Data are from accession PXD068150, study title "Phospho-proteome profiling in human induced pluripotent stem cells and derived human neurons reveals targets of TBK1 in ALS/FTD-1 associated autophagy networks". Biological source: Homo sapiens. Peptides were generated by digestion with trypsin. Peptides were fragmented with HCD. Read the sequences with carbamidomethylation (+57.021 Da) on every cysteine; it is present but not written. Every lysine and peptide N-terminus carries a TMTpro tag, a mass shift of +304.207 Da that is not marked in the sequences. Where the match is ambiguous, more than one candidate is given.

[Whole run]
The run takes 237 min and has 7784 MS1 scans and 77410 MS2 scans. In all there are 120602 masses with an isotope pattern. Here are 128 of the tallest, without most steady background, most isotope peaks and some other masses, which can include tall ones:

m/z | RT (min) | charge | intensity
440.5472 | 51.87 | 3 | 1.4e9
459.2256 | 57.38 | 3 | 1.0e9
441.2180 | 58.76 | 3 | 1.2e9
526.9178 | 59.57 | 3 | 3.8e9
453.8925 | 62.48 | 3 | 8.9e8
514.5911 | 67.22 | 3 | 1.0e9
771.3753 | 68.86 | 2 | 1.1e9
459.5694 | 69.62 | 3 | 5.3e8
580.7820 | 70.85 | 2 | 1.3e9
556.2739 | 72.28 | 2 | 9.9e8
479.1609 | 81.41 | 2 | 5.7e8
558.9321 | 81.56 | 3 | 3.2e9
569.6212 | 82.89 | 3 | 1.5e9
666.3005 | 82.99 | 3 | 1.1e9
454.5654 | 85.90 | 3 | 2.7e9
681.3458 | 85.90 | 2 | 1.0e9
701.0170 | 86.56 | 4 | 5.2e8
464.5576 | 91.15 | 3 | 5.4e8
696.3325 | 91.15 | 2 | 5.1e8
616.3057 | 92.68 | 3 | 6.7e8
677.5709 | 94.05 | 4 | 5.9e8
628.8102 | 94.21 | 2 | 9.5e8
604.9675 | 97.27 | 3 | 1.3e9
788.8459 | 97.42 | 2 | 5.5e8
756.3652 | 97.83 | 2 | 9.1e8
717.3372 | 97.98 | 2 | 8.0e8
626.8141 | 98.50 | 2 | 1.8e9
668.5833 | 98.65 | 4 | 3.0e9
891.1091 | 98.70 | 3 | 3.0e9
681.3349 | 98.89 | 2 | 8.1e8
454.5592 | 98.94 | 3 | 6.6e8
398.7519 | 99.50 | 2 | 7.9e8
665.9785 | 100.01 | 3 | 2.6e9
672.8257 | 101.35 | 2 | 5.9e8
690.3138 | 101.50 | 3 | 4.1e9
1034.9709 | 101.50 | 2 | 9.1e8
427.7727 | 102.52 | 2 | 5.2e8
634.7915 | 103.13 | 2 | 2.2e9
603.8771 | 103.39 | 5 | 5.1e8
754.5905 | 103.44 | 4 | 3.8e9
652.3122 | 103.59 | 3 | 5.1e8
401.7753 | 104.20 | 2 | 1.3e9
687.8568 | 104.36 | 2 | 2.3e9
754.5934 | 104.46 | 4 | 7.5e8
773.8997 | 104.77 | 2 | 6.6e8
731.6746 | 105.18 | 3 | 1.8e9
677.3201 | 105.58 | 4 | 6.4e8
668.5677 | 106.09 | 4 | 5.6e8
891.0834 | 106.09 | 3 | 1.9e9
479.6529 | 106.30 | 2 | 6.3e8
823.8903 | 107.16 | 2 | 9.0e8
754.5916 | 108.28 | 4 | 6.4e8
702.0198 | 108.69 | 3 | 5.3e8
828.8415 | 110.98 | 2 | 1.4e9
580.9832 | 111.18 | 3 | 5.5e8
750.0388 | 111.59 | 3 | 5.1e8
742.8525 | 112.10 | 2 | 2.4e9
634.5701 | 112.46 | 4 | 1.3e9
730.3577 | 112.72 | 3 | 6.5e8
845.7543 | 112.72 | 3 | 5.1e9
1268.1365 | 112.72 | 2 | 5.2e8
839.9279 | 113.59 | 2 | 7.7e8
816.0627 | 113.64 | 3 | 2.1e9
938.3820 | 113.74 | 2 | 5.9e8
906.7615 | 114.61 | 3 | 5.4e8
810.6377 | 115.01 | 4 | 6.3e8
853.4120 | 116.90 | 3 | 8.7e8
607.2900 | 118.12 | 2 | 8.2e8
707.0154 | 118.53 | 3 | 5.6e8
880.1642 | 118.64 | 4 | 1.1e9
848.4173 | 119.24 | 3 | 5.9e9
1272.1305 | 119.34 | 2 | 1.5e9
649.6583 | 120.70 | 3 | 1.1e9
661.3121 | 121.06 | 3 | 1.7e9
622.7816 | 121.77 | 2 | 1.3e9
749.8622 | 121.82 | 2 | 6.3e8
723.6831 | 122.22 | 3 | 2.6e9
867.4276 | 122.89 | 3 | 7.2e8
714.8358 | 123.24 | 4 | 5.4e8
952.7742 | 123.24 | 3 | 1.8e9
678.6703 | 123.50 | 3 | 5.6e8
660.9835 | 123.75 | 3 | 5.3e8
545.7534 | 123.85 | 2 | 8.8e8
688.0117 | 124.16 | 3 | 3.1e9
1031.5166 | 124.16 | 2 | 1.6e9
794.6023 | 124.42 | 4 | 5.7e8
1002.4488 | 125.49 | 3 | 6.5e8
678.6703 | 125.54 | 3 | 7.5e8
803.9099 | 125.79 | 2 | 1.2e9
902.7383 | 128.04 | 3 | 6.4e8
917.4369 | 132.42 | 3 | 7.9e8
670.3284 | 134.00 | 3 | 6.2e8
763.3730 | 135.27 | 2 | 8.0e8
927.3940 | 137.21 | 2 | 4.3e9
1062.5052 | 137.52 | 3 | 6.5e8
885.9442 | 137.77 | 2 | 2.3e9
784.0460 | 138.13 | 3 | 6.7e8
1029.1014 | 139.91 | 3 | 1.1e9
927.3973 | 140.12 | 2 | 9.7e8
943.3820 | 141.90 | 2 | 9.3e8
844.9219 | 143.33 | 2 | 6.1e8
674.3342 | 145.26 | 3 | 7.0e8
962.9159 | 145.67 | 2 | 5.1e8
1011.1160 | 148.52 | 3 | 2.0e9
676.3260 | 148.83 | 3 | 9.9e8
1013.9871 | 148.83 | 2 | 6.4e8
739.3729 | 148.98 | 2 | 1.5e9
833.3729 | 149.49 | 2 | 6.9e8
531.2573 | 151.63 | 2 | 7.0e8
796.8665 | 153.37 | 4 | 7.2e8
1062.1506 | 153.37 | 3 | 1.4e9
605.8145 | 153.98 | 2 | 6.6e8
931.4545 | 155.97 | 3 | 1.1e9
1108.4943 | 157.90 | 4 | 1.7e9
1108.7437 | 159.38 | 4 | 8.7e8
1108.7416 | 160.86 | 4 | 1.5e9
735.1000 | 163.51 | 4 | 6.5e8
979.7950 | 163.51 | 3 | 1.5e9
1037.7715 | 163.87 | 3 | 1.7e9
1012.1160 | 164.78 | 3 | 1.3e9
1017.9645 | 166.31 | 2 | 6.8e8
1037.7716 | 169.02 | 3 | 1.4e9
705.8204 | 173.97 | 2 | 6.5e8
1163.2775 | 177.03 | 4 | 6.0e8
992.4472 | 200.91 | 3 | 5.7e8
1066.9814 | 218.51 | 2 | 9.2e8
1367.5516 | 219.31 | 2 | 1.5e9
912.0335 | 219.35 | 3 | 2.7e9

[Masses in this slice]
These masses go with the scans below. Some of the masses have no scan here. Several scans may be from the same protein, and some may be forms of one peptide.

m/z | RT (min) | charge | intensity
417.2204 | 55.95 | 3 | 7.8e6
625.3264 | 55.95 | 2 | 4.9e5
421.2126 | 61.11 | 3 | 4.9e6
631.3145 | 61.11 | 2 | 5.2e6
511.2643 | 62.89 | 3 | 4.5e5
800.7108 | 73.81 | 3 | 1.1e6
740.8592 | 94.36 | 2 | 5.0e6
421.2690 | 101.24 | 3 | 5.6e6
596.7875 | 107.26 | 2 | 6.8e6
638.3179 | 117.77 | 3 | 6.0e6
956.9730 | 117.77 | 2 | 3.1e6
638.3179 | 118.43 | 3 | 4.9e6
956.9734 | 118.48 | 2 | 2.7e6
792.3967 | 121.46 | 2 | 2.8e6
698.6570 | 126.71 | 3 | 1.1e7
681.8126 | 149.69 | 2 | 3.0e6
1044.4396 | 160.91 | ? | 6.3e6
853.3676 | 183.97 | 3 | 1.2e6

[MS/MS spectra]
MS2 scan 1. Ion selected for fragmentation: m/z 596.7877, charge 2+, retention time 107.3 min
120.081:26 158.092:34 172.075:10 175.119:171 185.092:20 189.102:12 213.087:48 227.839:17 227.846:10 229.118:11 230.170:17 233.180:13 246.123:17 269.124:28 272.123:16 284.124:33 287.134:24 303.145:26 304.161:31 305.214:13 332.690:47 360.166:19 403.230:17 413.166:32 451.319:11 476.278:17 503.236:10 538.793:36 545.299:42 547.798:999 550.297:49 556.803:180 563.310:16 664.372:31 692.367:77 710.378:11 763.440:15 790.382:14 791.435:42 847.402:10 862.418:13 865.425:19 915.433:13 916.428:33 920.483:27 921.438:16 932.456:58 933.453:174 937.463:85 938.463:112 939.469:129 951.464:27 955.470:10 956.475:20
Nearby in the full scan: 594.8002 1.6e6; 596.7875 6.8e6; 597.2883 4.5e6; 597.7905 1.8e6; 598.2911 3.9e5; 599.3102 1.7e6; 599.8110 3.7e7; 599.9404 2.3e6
Sequence: GGGS(+79.97)FVER (near certain)
From: SH3KBP1-binding protein 1 (SHKBP1, Q8TBC3)
Fragment ions: y1 = 175.119, y2 = 304.161, y3 = 403.230, y4 = 550.297, b3 = 476.278, y1-17 = 158.092, y2-17 = 287.134, b4-98 = 545.299, b5-98 = 692.367, b6-98 = 791.435, b7-98 = 920.483, parent-98^2+ = 547.798, internal VE = 229.118, immonium F = 120.081, intact tag = 305.214

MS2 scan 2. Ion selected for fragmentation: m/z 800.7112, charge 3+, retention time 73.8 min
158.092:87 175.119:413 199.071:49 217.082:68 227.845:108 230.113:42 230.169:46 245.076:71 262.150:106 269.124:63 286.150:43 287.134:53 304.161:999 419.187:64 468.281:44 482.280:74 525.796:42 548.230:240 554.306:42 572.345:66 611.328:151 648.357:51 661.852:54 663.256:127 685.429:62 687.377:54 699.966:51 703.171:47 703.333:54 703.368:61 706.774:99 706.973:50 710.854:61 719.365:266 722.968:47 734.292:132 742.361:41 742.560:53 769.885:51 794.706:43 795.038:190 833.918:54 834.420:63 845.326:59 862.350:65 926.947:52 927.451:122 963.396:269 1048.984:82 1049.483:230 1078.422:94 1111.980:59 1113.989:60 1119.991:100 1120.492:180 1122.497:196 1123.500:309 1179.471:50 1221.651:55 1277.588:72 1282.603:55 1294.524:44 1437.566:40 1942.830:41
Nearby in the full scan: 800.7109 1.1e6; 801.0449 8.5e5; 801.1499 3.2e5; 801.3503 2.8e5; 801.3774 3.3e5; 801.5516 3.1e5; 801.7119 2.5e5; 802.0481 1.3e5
Sequence: RQLSSSSGNTDTQADEDER (near certain)
From: CAP-Gly domain-containing linker protein 1 (CLIP1, P30622)
Fragment ions: y1 = 175.119, y2 = 304.161, y3 = 419.187, y4 = 548.230, y5 = 663.256, y6 = 734.292, y7 = 862.350, y8 = 963.396, y9 = 1078.422, y10 = 1179.471, y13 = 1437.566, b6^2+ = 482.280, b7^2+ = 525.796, b8^2+ = 554.306, b9 = 1221.651, b9^2+ = 611.328, b10^2+ = 661.852, b11^2+ = 719.365, b12^2+ = 769.885, b13^2+ = 833.918, b15^2+ = 926.947, b17^2+ = 1048.984, y1-17 = 158.092, y2-18 = 286.150, y2-17 = 287.134, y7-17 = 845.326, b2-17 = 572.345, b3-17 = 685.429, b11-17^2+ = 710.854, parent-18^3+ = 794.706, parent-17^3+ = 795.038, internal TD-18 = 199.071, internal TD = 217.082, internal TQ = 230.113, internal DE = 245.076, b13^2+ isotope = 834.420

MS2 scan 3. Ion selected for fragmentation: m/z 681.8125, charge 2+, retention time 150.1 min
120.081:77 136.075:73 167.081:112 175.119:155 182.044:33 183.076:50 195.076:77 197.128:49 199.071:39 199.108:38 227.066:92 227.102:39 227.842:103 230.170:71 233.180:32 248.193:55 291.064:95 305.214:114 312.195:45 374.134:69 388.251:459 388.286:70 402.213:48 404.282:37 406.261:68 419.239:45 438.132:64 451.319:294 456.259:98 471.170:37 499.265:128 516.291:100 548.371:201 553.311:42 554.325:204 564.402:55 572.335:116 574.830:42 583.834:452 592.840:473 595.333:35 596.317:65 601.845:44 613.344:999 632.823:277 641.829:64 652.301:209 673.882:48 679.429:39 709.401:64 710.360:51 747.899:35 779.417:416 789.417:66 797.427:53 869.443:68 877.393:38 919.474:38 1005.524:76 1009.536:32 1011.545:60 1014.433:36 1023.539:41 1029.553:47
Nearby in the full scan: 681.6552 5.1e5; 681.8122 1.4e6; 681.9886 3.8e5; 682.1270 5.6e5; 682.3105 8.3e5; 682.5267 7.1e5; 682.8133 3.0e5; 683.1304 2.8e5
Sequence: T(+79.97)PS(+79.97)PPPFR (very likely)
From: Arginine/serine-rich coiled-coil protein 2 (RSRC2, Q7L4I2)
Fragment ions: y1 = 175.119, y3 = 419.239, y4 = 516.291, y5 = 613.344, y7 = 877.393, y3-17 = 402.213, y4-17 = 499.265, y5-17 = 596.317, y7-98 = 779.417, b3-98 = 652.301, parent-98^2+ = 632.823, immonium F = 120.081, intact tag = 305.214

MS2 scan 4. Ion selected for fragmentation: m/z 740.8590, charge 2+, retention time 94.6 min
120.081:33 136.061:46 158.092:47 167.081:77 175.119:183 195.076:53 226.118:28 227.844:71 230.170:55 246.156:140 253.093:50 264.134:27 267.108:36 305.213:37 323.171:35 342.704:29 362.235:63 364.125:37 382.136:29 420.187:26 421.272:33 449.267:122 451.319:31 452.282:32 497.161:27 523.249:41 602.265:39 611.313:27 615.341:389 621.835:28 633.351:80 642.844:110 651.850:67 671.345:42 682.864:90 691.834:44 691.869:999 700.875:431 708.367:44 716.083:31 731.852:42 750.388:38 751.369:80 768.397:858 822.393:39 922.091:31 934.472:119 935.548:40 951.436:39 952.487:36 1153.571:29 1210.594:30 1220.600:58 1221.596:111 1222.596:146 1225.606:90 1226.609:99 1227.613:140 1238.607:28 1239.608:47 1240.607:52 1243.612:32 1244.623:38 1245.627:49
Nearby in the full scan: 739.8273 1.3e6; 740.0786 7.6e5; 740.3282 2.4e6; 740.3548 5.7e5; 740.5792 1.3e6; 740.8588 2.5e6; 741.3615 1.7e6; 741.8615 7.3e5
Sequence: GSPS(+79.97)PPQAEAR (near certain)
From: SH3KBP1-binding protein 1 (SHKBP1, Q8TBC3)
Fragment ions: y1 = 175.119, y2 = 246.156, y6 = 671.345, y7 = 768.397, b1 = 362.235, b2 = 449.267, y1-17 = 158.092, y7-18 = 750.388, y7-17 = 751.369, y9-98 = 934.472, b4-98 = 615.341, a2 = 421.272, parent-98^2+ = 691.869, parent-18^2+ = 731.852, internal PQ = 226.118, internal PPQ = 323.171, internal PPQAE = 523.249, intact tag = 305.213

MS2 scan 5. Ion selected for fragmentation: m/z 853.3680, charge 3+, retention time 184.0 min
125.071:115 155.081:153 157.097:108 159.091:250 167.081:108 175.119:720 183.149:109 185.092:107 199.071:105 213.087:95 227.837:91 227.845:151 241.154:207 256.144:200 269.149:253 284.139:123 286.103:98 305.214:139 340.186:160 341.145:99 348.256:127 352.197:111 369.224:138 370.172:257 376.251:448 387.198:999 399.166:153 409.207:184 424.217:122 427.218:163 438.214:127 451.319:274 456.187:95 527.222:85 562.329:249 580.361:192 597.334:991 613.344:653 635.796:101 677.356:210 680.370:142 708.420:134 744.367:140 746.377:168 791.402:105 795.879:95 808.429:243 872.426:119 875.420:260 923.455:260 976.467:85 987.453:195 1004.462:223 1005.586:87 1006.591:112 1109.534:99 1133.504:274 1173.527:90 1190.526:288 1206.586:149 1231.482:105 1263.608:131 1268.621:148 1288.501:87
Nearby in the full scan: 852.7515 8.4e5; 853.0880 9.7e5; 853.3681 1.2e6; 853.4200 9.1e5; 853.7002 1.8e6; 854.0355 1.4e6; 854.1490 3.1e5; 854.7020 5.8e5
Sequence: AWDS(+79.97)EEEGPWDQM(+15.99)PLPDR (near certain)
From: Cysteine/serine-rich nuclear protein 1 (CSRNP1, Q96S65)
Fragment ions: y1 = 175.119, y3 = 387.198, y5 = 597.334, y6 = 744.367, y7 = 872.426, y8 = 987.453, y9 = 1173.527, y10^2+ = 635.796, b1 = 376.251, b2 = 562.329, b3 = 677.356, b7 = 1231.482, b8 = 1288.501, y3-17 = 370.172, y6-64 = 680.370, y7-64 = 808.429, y8-64 = 923.455, y9-64 = 1109.534, y10-64 = 1206.586, y11-64 = 1263.608, b4-98 = 746.377, b5-98 = 875.420, b6-98 = 1004.462, b7-98 = 1133.504, b8-98 = 1190.526, a1 = 348.256, internal GP = 155.081, internal PD-28 = 185.092, internal PD = 213.087, internal PW-28 = 256.144, internal PW = 284.139, internal PWD = 399.166, internal GPWD = 456.187, internal PWDQ = 527.222, immonium W = 159.091, intact tag = 305.214

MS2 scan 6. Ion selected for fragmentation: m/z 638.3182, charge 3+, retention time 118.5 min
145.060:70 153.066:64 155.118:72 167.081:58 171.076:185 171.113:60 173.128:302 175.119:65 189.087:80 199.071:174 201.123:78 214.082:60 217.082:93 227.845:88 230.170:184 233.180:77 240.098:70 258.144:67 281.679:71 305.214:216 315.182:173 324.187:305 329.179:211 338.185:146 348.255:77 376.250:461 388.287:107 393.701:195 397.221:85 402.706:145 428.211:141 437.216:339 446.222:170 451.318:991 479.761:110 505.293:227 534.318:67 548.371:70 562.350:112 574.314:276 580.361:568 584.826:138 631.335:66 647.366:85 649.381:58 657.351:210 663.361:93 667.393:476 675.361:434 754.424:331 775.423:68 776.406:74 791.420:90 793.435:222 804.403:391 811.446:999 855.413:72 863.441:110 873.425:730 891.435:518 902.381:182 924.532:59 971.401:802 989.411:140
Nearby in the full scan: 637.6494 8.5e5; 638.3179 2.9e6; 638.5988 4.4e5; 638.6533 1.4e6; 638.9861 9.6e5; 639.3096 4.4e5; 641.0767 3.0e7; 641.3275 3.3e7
Sequence: AES(+79.97)TESIGSSEK (very likely) or AEST(+79.97)ESIGSSEK (long shot)
Too few site-determining ions to place the modification firmly.
From: Regulator of nonsense transcripts 3B (UPF3B, Q9BZI7)
Fragment ions for the leading candidate: y1 = 451.318, y2 = 580.361, y3 = 667.393, y4 = 754.424, y5 = 811.446, y6 = 924.532, b1 = 376.250, b2 = 505.293, b5 = 902.381, b6 = 989.411, y2-18 = 562.350, y2-18^2+ = 281.679, y3-18 = 649.381, y5-18 = 793.435, y5-18^2+ = 397.221, b3-98 = 574.314, b4-98 = 675.361, b5-98 = 804.403, b6-98 = 891.435, b6-18 = 971.401, a1 = 348.255, internal GS = 145.060, internal IG = 171.113, internal SI-28 = 173.128, internal ES-28 = 189.087, internal ES-18 = 199.071, internal SI = 201.123, internal ES = 217.082, internal SIG = 258.144, intact tag = 305.214

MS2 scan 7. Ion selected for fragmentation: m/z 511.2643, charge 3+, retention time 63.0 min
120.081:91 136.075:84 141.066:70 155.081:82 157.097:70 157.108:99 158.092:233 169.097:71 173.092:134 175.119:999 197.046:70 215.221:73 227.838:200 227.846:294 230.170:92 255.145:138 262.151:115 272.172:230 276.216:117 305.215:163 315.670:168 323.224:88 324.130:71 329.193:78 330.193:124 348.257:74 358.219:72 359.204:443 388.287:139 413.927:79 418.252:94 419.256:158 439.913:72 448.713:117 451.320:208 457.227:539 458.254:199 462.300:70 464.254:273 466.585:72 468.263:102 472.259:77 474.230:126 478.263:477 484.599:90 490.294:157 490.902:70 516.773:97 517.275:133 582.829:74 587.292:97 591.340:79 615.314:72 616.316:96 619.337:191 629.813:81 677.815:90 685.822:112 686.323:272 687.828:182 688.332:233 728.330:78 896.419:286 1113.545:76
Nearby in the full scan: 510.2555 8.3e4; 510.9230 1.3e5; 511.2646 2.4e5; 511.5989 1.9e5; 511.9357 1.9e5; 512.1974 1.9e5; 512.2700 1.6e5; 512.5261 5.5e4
Sequence: NAEPADRDSPR (near certain)
From: UDP-N-acetylhexosamine pyrophosphorylase-like protein 1 (UAP1L1, Q3KQV9)
Fragment ions: y1 = 175.119, y2 = 272.172, y3 = 359.204, y4 = 474.230, y5^2+ = 315.670, y8^2+ = 457.227, b1 = 419.256, b2 = 490.294, b3 = 619.337, b8^2+ = 587.292, y1-18 = 157.108, y1-17 = 158.092, y2-17 = 255.145, y6-17 = 728.330, y8-17 = 896.419, y8-17^2+ = 448.713, a2 = 462.300, a3 = 591.340, internal PA = 169.097, intact tag = 305.215

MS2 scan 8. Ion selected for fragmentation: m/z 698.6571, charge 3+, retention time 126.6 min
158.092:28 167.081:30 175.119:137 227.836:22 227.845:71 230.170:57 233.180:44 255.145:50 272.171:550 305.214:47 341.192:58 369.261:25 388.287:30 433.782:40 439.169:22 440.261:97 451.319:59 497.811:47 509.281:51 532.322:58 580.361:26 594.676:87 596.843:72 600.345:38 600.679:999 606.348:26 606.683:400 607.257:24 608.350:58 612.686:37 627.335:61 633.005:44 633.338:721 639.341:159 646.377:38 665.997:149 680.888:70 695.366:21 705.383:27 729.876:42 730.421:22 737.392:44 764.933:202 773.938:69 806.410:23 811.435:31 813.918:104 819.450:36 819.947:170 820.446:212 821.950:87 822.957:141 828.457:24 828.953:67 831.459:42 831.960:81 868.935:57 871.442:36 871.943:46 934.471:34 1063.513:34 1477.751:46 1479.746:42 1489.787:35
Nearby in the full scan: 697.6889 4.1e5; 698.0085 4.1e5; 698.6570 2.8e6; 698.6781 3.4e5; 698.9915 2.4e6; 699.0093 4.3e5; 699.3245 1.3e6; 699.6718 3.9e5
Sequence: KEQS(+79.97)EVS(+79.97)VS(+79.97)PR (near certain)
From: Arginine/serine-rich coiled-coil protein 2 (RSRC2, Q7L4I2)
Fragment ions: y1 = 175.119, y2 = 272.171, y3 = 439.169, b1^2+ = 369.261, b2^2+ = 433.782, b3^2+ = 497.811, b6^2+ = 695.366, y1-17 = 158.092, y2-17 = 255.145, y3-98 = 341.192, y4-98 = 440.261, y5-98 = 607.257, b4-98^2+ = 532.322, b5-98^2+ = 596.843, b6-98^2+ = 646.377, b7-98^2+ = 729.876, parent-98^3+ = 665.997, intact tag = 305.214

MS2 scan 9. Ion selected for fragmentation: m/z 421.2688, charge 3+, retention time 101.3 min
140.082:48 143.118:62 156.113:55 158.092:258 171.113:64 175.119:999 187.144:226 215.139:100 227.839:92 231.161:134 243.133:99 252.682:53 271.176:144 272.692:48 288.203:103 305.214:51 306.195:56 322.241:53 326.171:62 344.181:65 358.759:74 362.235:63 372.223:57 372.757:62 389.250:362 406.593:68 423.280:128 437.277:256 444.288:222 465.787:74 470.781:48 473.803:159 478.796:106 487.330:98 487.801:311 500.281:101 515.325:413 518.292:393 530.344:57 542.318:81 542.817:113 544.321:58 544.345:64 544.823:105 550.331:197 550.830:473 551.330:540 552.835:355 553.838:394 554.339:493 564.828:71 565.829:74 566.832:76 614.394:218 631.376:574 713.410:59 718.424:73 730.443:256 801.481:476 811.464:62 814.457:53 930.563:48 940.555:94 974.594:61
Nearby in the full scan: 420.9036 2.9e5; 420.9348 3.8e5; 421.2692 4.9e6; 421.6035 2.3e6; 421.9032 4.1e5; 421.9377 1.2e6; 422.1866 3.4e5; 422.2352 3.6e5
Sequence: RAVLETIR (near certain)
From: RRP12-like protein (RRP12, Q5JTH9)
Fragment ions: y1 = 175.119, y2 = 288.203, y3 = 389.250, y4 = 518.292, y5 = 631.376, y6 = 730.443, y7 = 801.481, b1^2+ = 231.161, b4^2+ = 372.757, b5^2+ = 437.277, b6 = 974.594, b6^2+ = 487.801, b7^2+ = 544.345, y1-17 = 158.092, y2-17 = 271.176, y3-17 = 372.223, y4-18 = 500.281, b2-17 = 515.325, b3-17 = 614.394, b6-18^2+ = 478.796, internal AV-28 = 143.118, internal AV = 171.113, internal TI-28 = 187.144, internal TI = 215.139, internal LE = 243.133, internal LET-18 = 326.171, internal LET = 344.181, intact tag = 305.214

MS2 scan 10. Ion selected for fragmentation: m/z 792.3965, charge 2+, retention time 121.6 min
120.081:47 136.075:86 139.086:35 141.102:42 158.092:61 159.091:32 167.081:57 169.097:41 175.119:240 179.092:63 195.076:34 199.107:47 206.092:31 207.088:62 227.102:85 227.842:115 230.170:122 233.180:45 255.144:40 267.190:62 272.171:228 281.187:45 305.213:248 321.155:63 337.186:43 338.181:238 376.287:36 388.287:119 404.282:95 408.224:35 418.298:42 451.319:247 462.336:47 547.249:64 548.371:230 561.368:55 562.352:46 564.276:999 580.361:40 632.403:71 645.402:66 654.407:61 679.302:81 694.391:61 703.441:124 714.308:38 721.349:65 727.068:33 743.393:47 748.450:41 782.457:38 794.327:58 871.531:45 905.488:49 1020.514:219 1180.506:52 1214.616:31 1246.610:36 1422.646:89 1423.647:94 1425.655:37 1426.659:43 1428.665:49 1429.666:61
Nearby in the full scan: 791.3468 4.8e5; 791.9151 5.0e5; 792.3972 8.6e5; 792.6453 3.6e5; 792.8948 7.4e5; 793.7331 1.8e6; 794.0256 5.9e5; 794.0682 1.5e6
Sequence: VGTIDDDPEYR (near certain)
From: Regulator of nonsense transcripts 3B (UPF3B, Q9BZI7)
Fragment ions: y1 = 175.119, y2 = 338.181, y4 = 564.276, y5 = 679.302, y6 = 794.327, y10 = 1180.506, b1 = 404.282, b3 = 562.352, b6 = 905.488, b7 = 1020.514, b9 = 1246.610, y1-17 = 158.092, y2-17 = 321.155, y4-17 = 547.249, a1 = 376.287, internal PE-28 = 199.107, internal PE = 227.102, immonium Y = 136.075, intact tag = 305.213

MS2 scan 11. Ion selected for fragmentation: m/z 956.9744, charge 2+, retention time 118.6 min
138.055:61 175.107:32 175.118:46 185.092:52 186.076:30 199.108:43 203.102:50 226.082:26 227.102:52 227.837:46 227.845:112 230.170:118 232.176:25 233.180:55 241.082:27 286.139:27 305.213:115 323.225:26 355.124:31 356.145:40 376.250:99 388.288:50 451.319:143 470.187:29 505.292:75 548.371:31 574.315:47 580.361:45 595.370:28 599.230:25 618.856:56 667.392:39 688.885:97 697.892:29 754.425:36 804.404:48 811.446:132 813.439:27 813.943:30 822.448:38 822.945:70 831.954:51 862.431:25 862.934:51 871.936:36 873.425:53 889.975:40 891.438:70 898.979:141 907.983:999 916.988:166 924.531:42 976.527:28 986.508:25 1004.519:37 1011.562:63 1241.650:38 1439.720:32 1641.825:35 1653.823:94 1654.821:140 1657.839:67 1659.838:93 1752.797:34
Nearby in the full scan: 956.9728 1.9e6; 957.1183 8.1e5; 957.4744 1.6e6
The same neutral mass as scan 6, at another charge and at about the same time. Recurring here: scan 6's b1, b2, y1, y2, y3, y4, y5 and y6.
Sequence: AES(+79.97)TESIGSSEK (near certain)
From: Regulator of nonsense transcripts 3B (UPF3B, Q9BZI7)
Fragment ions: y1 = 451.319, y2 = 580.361, y3 = 667.392, y4 = 754.425, y5 = 811.446, y6 = 924.531, y7 = 1011.562, y9 = 1241.650, b1 = 376.250, b2 = 505.292, y11-98 = 1439.720, b3-98 = 574.315, b5-98 = 804.404, b6-98 = 891.438, b7-98 = 1004.519, parent-98^2+ = 907.983, intact tag = 305.213

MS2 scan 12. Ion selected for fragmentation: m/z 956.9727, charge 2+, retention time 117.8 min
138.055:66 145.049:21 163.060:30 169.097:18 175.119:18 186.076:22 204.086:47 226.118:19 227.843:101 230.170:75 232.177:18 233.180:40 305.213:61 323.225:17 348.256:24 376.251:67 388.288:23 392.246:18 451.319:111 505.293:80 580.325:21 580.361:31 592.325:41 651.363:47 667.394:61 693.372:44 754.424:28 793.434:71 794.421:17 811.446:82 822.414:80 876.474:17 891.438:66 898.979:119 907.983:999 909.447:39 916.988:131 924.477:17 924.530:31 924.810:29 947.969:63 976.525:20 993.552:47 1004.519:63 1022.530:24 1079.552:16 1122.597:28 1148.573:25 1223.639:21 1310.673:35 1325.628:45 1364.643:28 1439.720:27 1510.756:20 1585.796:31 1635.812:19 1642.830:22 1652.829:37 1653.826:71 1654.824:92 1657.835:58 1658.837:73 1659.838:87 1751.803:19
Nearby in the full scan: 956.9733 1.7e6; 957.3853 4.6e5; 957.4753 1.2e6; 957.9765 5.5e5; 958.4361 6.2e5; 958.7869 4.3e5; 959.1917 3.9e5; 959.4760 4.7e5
Same neutral mass as scan 6, in a different charge state. A modification may sit on another residue here, which would move the fragments between the two sites. The peaks in common include that scan's b1, b2, y1, y2, y3, y4, y5 and y6.
Sequence: AESTES(+79.97)IGSSEK (very likely) or AESTESIGS(+79.97)SEK (long shot)
Too few site-determining ions to place the modification firmly.
From: Regulator of nonsense transcripts 3B (UPF3B, Q9BZI7)
Fragment ions for the leading candidate: y1 = 451.319, y2 = 580.361, y3 = 667.394, y4 = 754.424, y5 = 811.446, y6 = 924.530, b1 = 376.251, b2 = 505.293, b3 = 592.325, b4 = 693.372, b5 = 822.414, y5-18 = 793.434, y5-17 = 794.421, y7-98 = 993.552, y8-98 = 1122.597, y9-98 = 1223.639, y10-98 = 1310.673, y11-98 = 1439.720, b6-98 = 891.438, b7-98 = 1004.519, b9-98 = 1148.573, b11-98 = 1364.643, a1 = 348.256, parent-98^2+ = 907.983, parent-18^2+ = 947.969, intact tag = 305.213

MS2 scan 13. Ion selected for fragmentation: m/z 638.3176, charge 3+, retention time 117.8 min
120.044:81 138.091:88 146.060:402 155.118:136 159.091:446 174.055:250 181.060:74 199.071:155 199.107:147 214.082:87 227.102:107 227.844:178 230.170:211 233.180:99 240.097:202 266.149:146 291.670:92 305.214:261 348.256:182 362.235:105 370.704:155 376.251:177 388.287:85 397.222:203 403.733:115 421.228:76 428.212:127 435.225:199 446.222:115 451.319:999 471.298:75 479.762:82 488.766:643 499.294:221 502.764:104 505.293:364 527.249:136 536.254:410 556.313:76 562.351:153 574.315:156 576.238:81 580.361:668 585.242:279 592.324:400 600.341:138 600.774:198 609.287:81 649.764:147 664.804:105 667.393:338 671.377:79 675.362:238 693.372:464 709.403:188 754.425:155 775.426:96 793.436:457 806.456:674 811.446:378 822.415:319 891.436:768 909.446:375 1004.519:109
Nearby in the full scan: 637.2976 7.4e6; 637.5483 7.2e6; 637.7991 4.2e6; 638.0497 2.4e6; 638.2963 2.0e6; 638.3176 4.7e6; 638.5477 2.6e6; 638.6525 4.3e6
Same neutral mass as scan 12, at another charge and at about the same time. Recurring here: scan 12's b3, b4, b5, y1, y2, y3, y4 and y5.
Sequence: AESTES(+79.97)IGSSEK (very likely)
From: Regulator of nonsense transcripts 3B (UPF3B, Q9BZI7)
Fragment ions: y1 = 451.319, y2 = 580.361, y3 = 667.393, y4 = 754.425, y5 = 811.446, b1 = 376.251, b2 = 505.293, b3 = 592.324, b4 = 693.372, b5 = 822.415, y2-18 = 562.351, y5-18 = 793.436, y5-18^2+ = 397.222, b3-18 = 574.315, b4-18 = 675.362, b6-98 = 891.436, b7-98 = 1004.519, a1 = 348.256, intact tag = 305.214

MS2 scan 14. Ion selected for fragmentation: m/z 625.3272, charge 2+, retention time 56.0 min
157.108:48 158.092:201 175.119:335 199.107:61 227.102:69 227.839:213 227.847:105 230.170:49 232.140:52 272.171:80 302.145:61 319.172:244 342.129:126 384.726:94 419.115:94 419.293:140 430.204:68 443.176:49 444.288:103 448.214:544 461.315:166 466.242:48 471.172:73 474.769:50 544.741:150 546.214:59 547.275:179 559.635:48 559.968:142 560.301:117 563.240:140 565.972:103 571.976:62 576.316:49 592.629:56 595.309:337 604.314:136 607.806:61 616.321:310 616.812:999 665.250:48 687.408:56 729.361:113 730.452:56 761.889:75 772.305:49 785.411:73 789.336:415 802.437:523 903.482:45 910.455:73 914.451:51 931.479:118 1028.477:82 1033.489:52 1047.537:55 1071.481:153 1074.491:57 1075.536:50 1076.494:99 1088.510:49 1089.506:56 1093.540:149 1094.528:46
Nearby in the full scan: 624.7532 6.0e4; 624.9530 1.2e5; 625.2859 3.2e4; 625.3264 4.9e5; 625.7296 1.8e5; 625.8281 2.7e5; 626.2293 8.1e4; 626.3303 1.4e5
Sequence: RPEDESGR (near certain)
From: Regulator of nonsense transcripts 3B (UPF3B, Q9BZI7)
Fragment ions: y1 = 175.119, y2 = 232.140, y3 = 319.172, y4 = 448.214, y5 = 563.240, y7 = 789.336, b1 = 461.315, b3 = 687.408, b4 = 802.437, b5 = 931.479, b5^2+ = 466.242, b7 = 1075.536, y1-18 = 157.108, y1-17 = 158.092, y3-17 = 302.145, y4-18 = 430.204, y5-17 = 546.214, y7-17 = 772.305, b4-17 = 785.411, b5-17 = 914.451, a5 = 903.482, a7 = 1047.537, parent-18^2+ = 616.321, parent-17^2+ = 616.812, internal PE-28 = 199.107, internal PE = 227.102, internal PED = 342.129, internal PEDE = 471.172

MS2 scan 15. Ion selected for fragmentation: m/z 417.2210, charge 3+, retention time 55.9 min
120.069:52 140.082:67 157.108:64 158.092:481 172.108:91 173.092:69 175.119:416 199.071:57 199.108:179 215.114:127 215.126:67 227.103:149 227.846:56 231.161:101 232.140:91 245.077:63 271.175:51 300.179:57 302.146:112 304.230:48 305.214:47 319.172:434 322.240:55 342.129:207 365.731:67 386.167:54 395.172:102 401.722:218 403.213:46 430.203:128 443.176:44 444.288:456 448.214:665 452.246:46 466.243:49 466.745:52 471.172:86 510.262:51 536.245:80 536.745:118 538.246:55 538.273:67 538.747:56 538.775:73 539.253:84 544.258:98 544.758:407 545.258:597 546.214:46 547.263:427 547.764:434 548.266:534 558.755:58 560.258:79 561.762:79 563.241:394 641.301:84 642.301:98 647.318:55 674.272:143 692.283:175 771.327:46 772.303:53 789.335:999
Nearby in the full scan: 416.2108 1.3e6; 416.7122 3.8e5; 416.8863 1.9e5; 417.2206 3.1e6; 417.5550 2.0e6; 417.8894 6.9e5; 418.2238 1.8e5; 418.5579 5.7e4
The same neutral mass as scan 14, at another charge and at about the same time. Recurring here: scan 14's b5^2+, y1, y2, y3, y4, y5 and y7.
Sequence: RPEDESGR (near certain)
From: Regulator of nonsense transcripts 3B (UPF3B, Q9BZI7)
Fragment ions: y1 = 175.119, y2 = 232.140, y3 = 319.172, y4 = 448.214, y5 = 563.241, y6 = 692.283, y7 = 789.335, y7^2+ = 395.172, b1^2+ = 231.161, b4^2+ = 401.722, b5^2+ = 466.243, b7^2+ = 538.273, y1-18 = 157.108, y1-17 = 158.092, y2-17 = 215.114, y3-17 = 302.146, y4-18 = 430.203, y5-17 = 546.214, y6-18 = 674.272, y7-18 = 771.327, y7-17 = 772.303, y7-18^2+ = 386.167, b2-17^2+ = 271.175, internal PE-28 = 199.108, internal PE = 227.103, internal ED = 245.077, internal PED = 342.129, internal PEDE = 471.172, intact tag = 305.214, b5^2+ isotope = 466.745, b7^2+ isotope = 538.775

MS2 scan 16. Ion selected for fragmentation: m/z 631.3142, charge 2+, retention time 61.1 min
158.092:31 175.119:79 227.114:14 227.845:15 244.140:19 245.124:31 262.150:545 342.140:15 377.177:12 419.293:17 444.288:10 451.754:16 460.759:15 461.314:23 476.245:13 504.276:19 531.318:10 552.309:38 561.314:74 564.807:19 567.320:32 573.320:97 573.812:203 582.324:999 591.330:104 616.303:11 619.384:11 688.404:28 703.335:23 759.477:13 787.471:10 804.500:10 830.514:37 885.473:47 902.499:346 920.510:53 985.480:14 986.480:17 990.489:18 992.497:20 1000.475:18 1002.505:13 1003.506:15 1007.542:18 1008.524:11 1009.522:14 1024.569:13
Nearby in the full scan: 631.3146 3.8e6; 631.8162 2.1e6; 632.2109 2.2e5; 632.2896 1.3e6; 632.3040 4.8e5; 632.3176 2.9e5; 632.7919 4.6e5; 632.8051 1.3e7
Sequence: RSAS(+79.97)VDSR (near certain)
From: U11/U12 small nuclear ribonucleoprotein 48 kDa protein (SNRNP48, Q6IEG0)
Fragment ions: y1 = 175.119, y2 = 262.150, y3 = 377.177, y4 = 476.245, b1 = 461.314, b3 = 619.384, b6 = 1000.475, y1-17 = 158.092, y2-18 = 244.140, y2-17 = 245.124, y6-98 = 616.303, y7-98 = 703.335, b2-17 = 531.318, b4-98 = 688.404, b5-98 = 787.471, b6-98 = 902.499, b6-98^2+ = 451.754, parent-98^2+ = 582.324

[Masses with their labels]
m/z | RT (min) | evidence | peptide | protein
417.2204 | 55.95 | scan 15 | RPEDESGR | UPF3B
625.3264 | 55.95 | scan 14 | RPEDESGR | UPF3B
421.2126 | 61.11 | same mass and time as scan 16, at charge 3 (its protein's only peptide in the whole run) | RSAS(+79.97)VDSR | SNRNP48 (rests on one peptide)
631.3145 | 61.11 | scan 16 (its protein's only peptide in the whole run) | RSAS(+79.97)VDSR | SNRNP48 (rests on one peptide)
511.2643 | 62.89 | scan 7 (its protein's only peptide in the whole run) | NAEPADRDSPR | UAP1L1 (rests on one peptide)
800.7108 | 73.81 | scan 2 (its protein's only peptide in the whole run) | RQLSSSSGNTDTQADEDER | CLIP1 (rests on one peptide)
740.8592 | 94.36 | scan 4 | GSPS(+79.97)PPQAEAR | SHKBP1
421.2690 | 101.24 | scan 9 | RAVLETIR | RRP12
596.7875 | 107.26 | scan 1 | GGGS(+79.97)FVER | SHKBP1
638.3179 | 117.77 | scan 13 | AESTES(+79.97)IGSSEK | UPF3B
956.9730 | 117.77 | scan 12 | AESTES(+79.97)IGSSEK (site uncertain) | UPF3B
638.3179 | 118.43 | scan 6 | AES(+79.97)TESIGSSEK (site uncertain) | UPF3B
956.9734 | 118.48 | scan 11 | AES(+79.97)TESIGSSEK | UPF3B
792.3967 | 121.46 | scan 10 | VGTIDDDPEYR | UPF3B
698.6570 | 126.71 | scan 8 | KEQS(+79.97)EVS(+79.97)VS(+79.97)PR | RSRC2
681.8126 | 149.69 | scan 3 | T(+79.97)PS(+79.97)PPPFR | RSRC2
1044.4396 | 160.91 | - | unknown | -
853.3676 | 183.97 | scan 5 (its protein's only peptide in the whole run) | AWDS(+79.97)EEEGPWDQM(+15.99)PLPDR | CSRNP1 (rests on one peptide)

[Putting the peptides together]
- Scans 1 and 4: 2 peptides of SH3KBP1-binding protein 1 (SHKBP1, Q8TBC3). These scans cover residues 646-656 and 659-666 of its 707 residues.
- Scans 3 and 8: 2 peptides of Arginine/serine-rich coiled-coil protein 2 (RSRC2, Q7L4I2). These scans cover residues 24-34 and 220-227 of its 434 residues.
- Scans 6, 10, 11, 12, 13, 14 and 15: 3 peptides of Regulator of nonsense transcripts 3B (UPF3B, Q9BZI7). These scans cover residues 151-161, 336-343 and 407-418 of its 483 residues.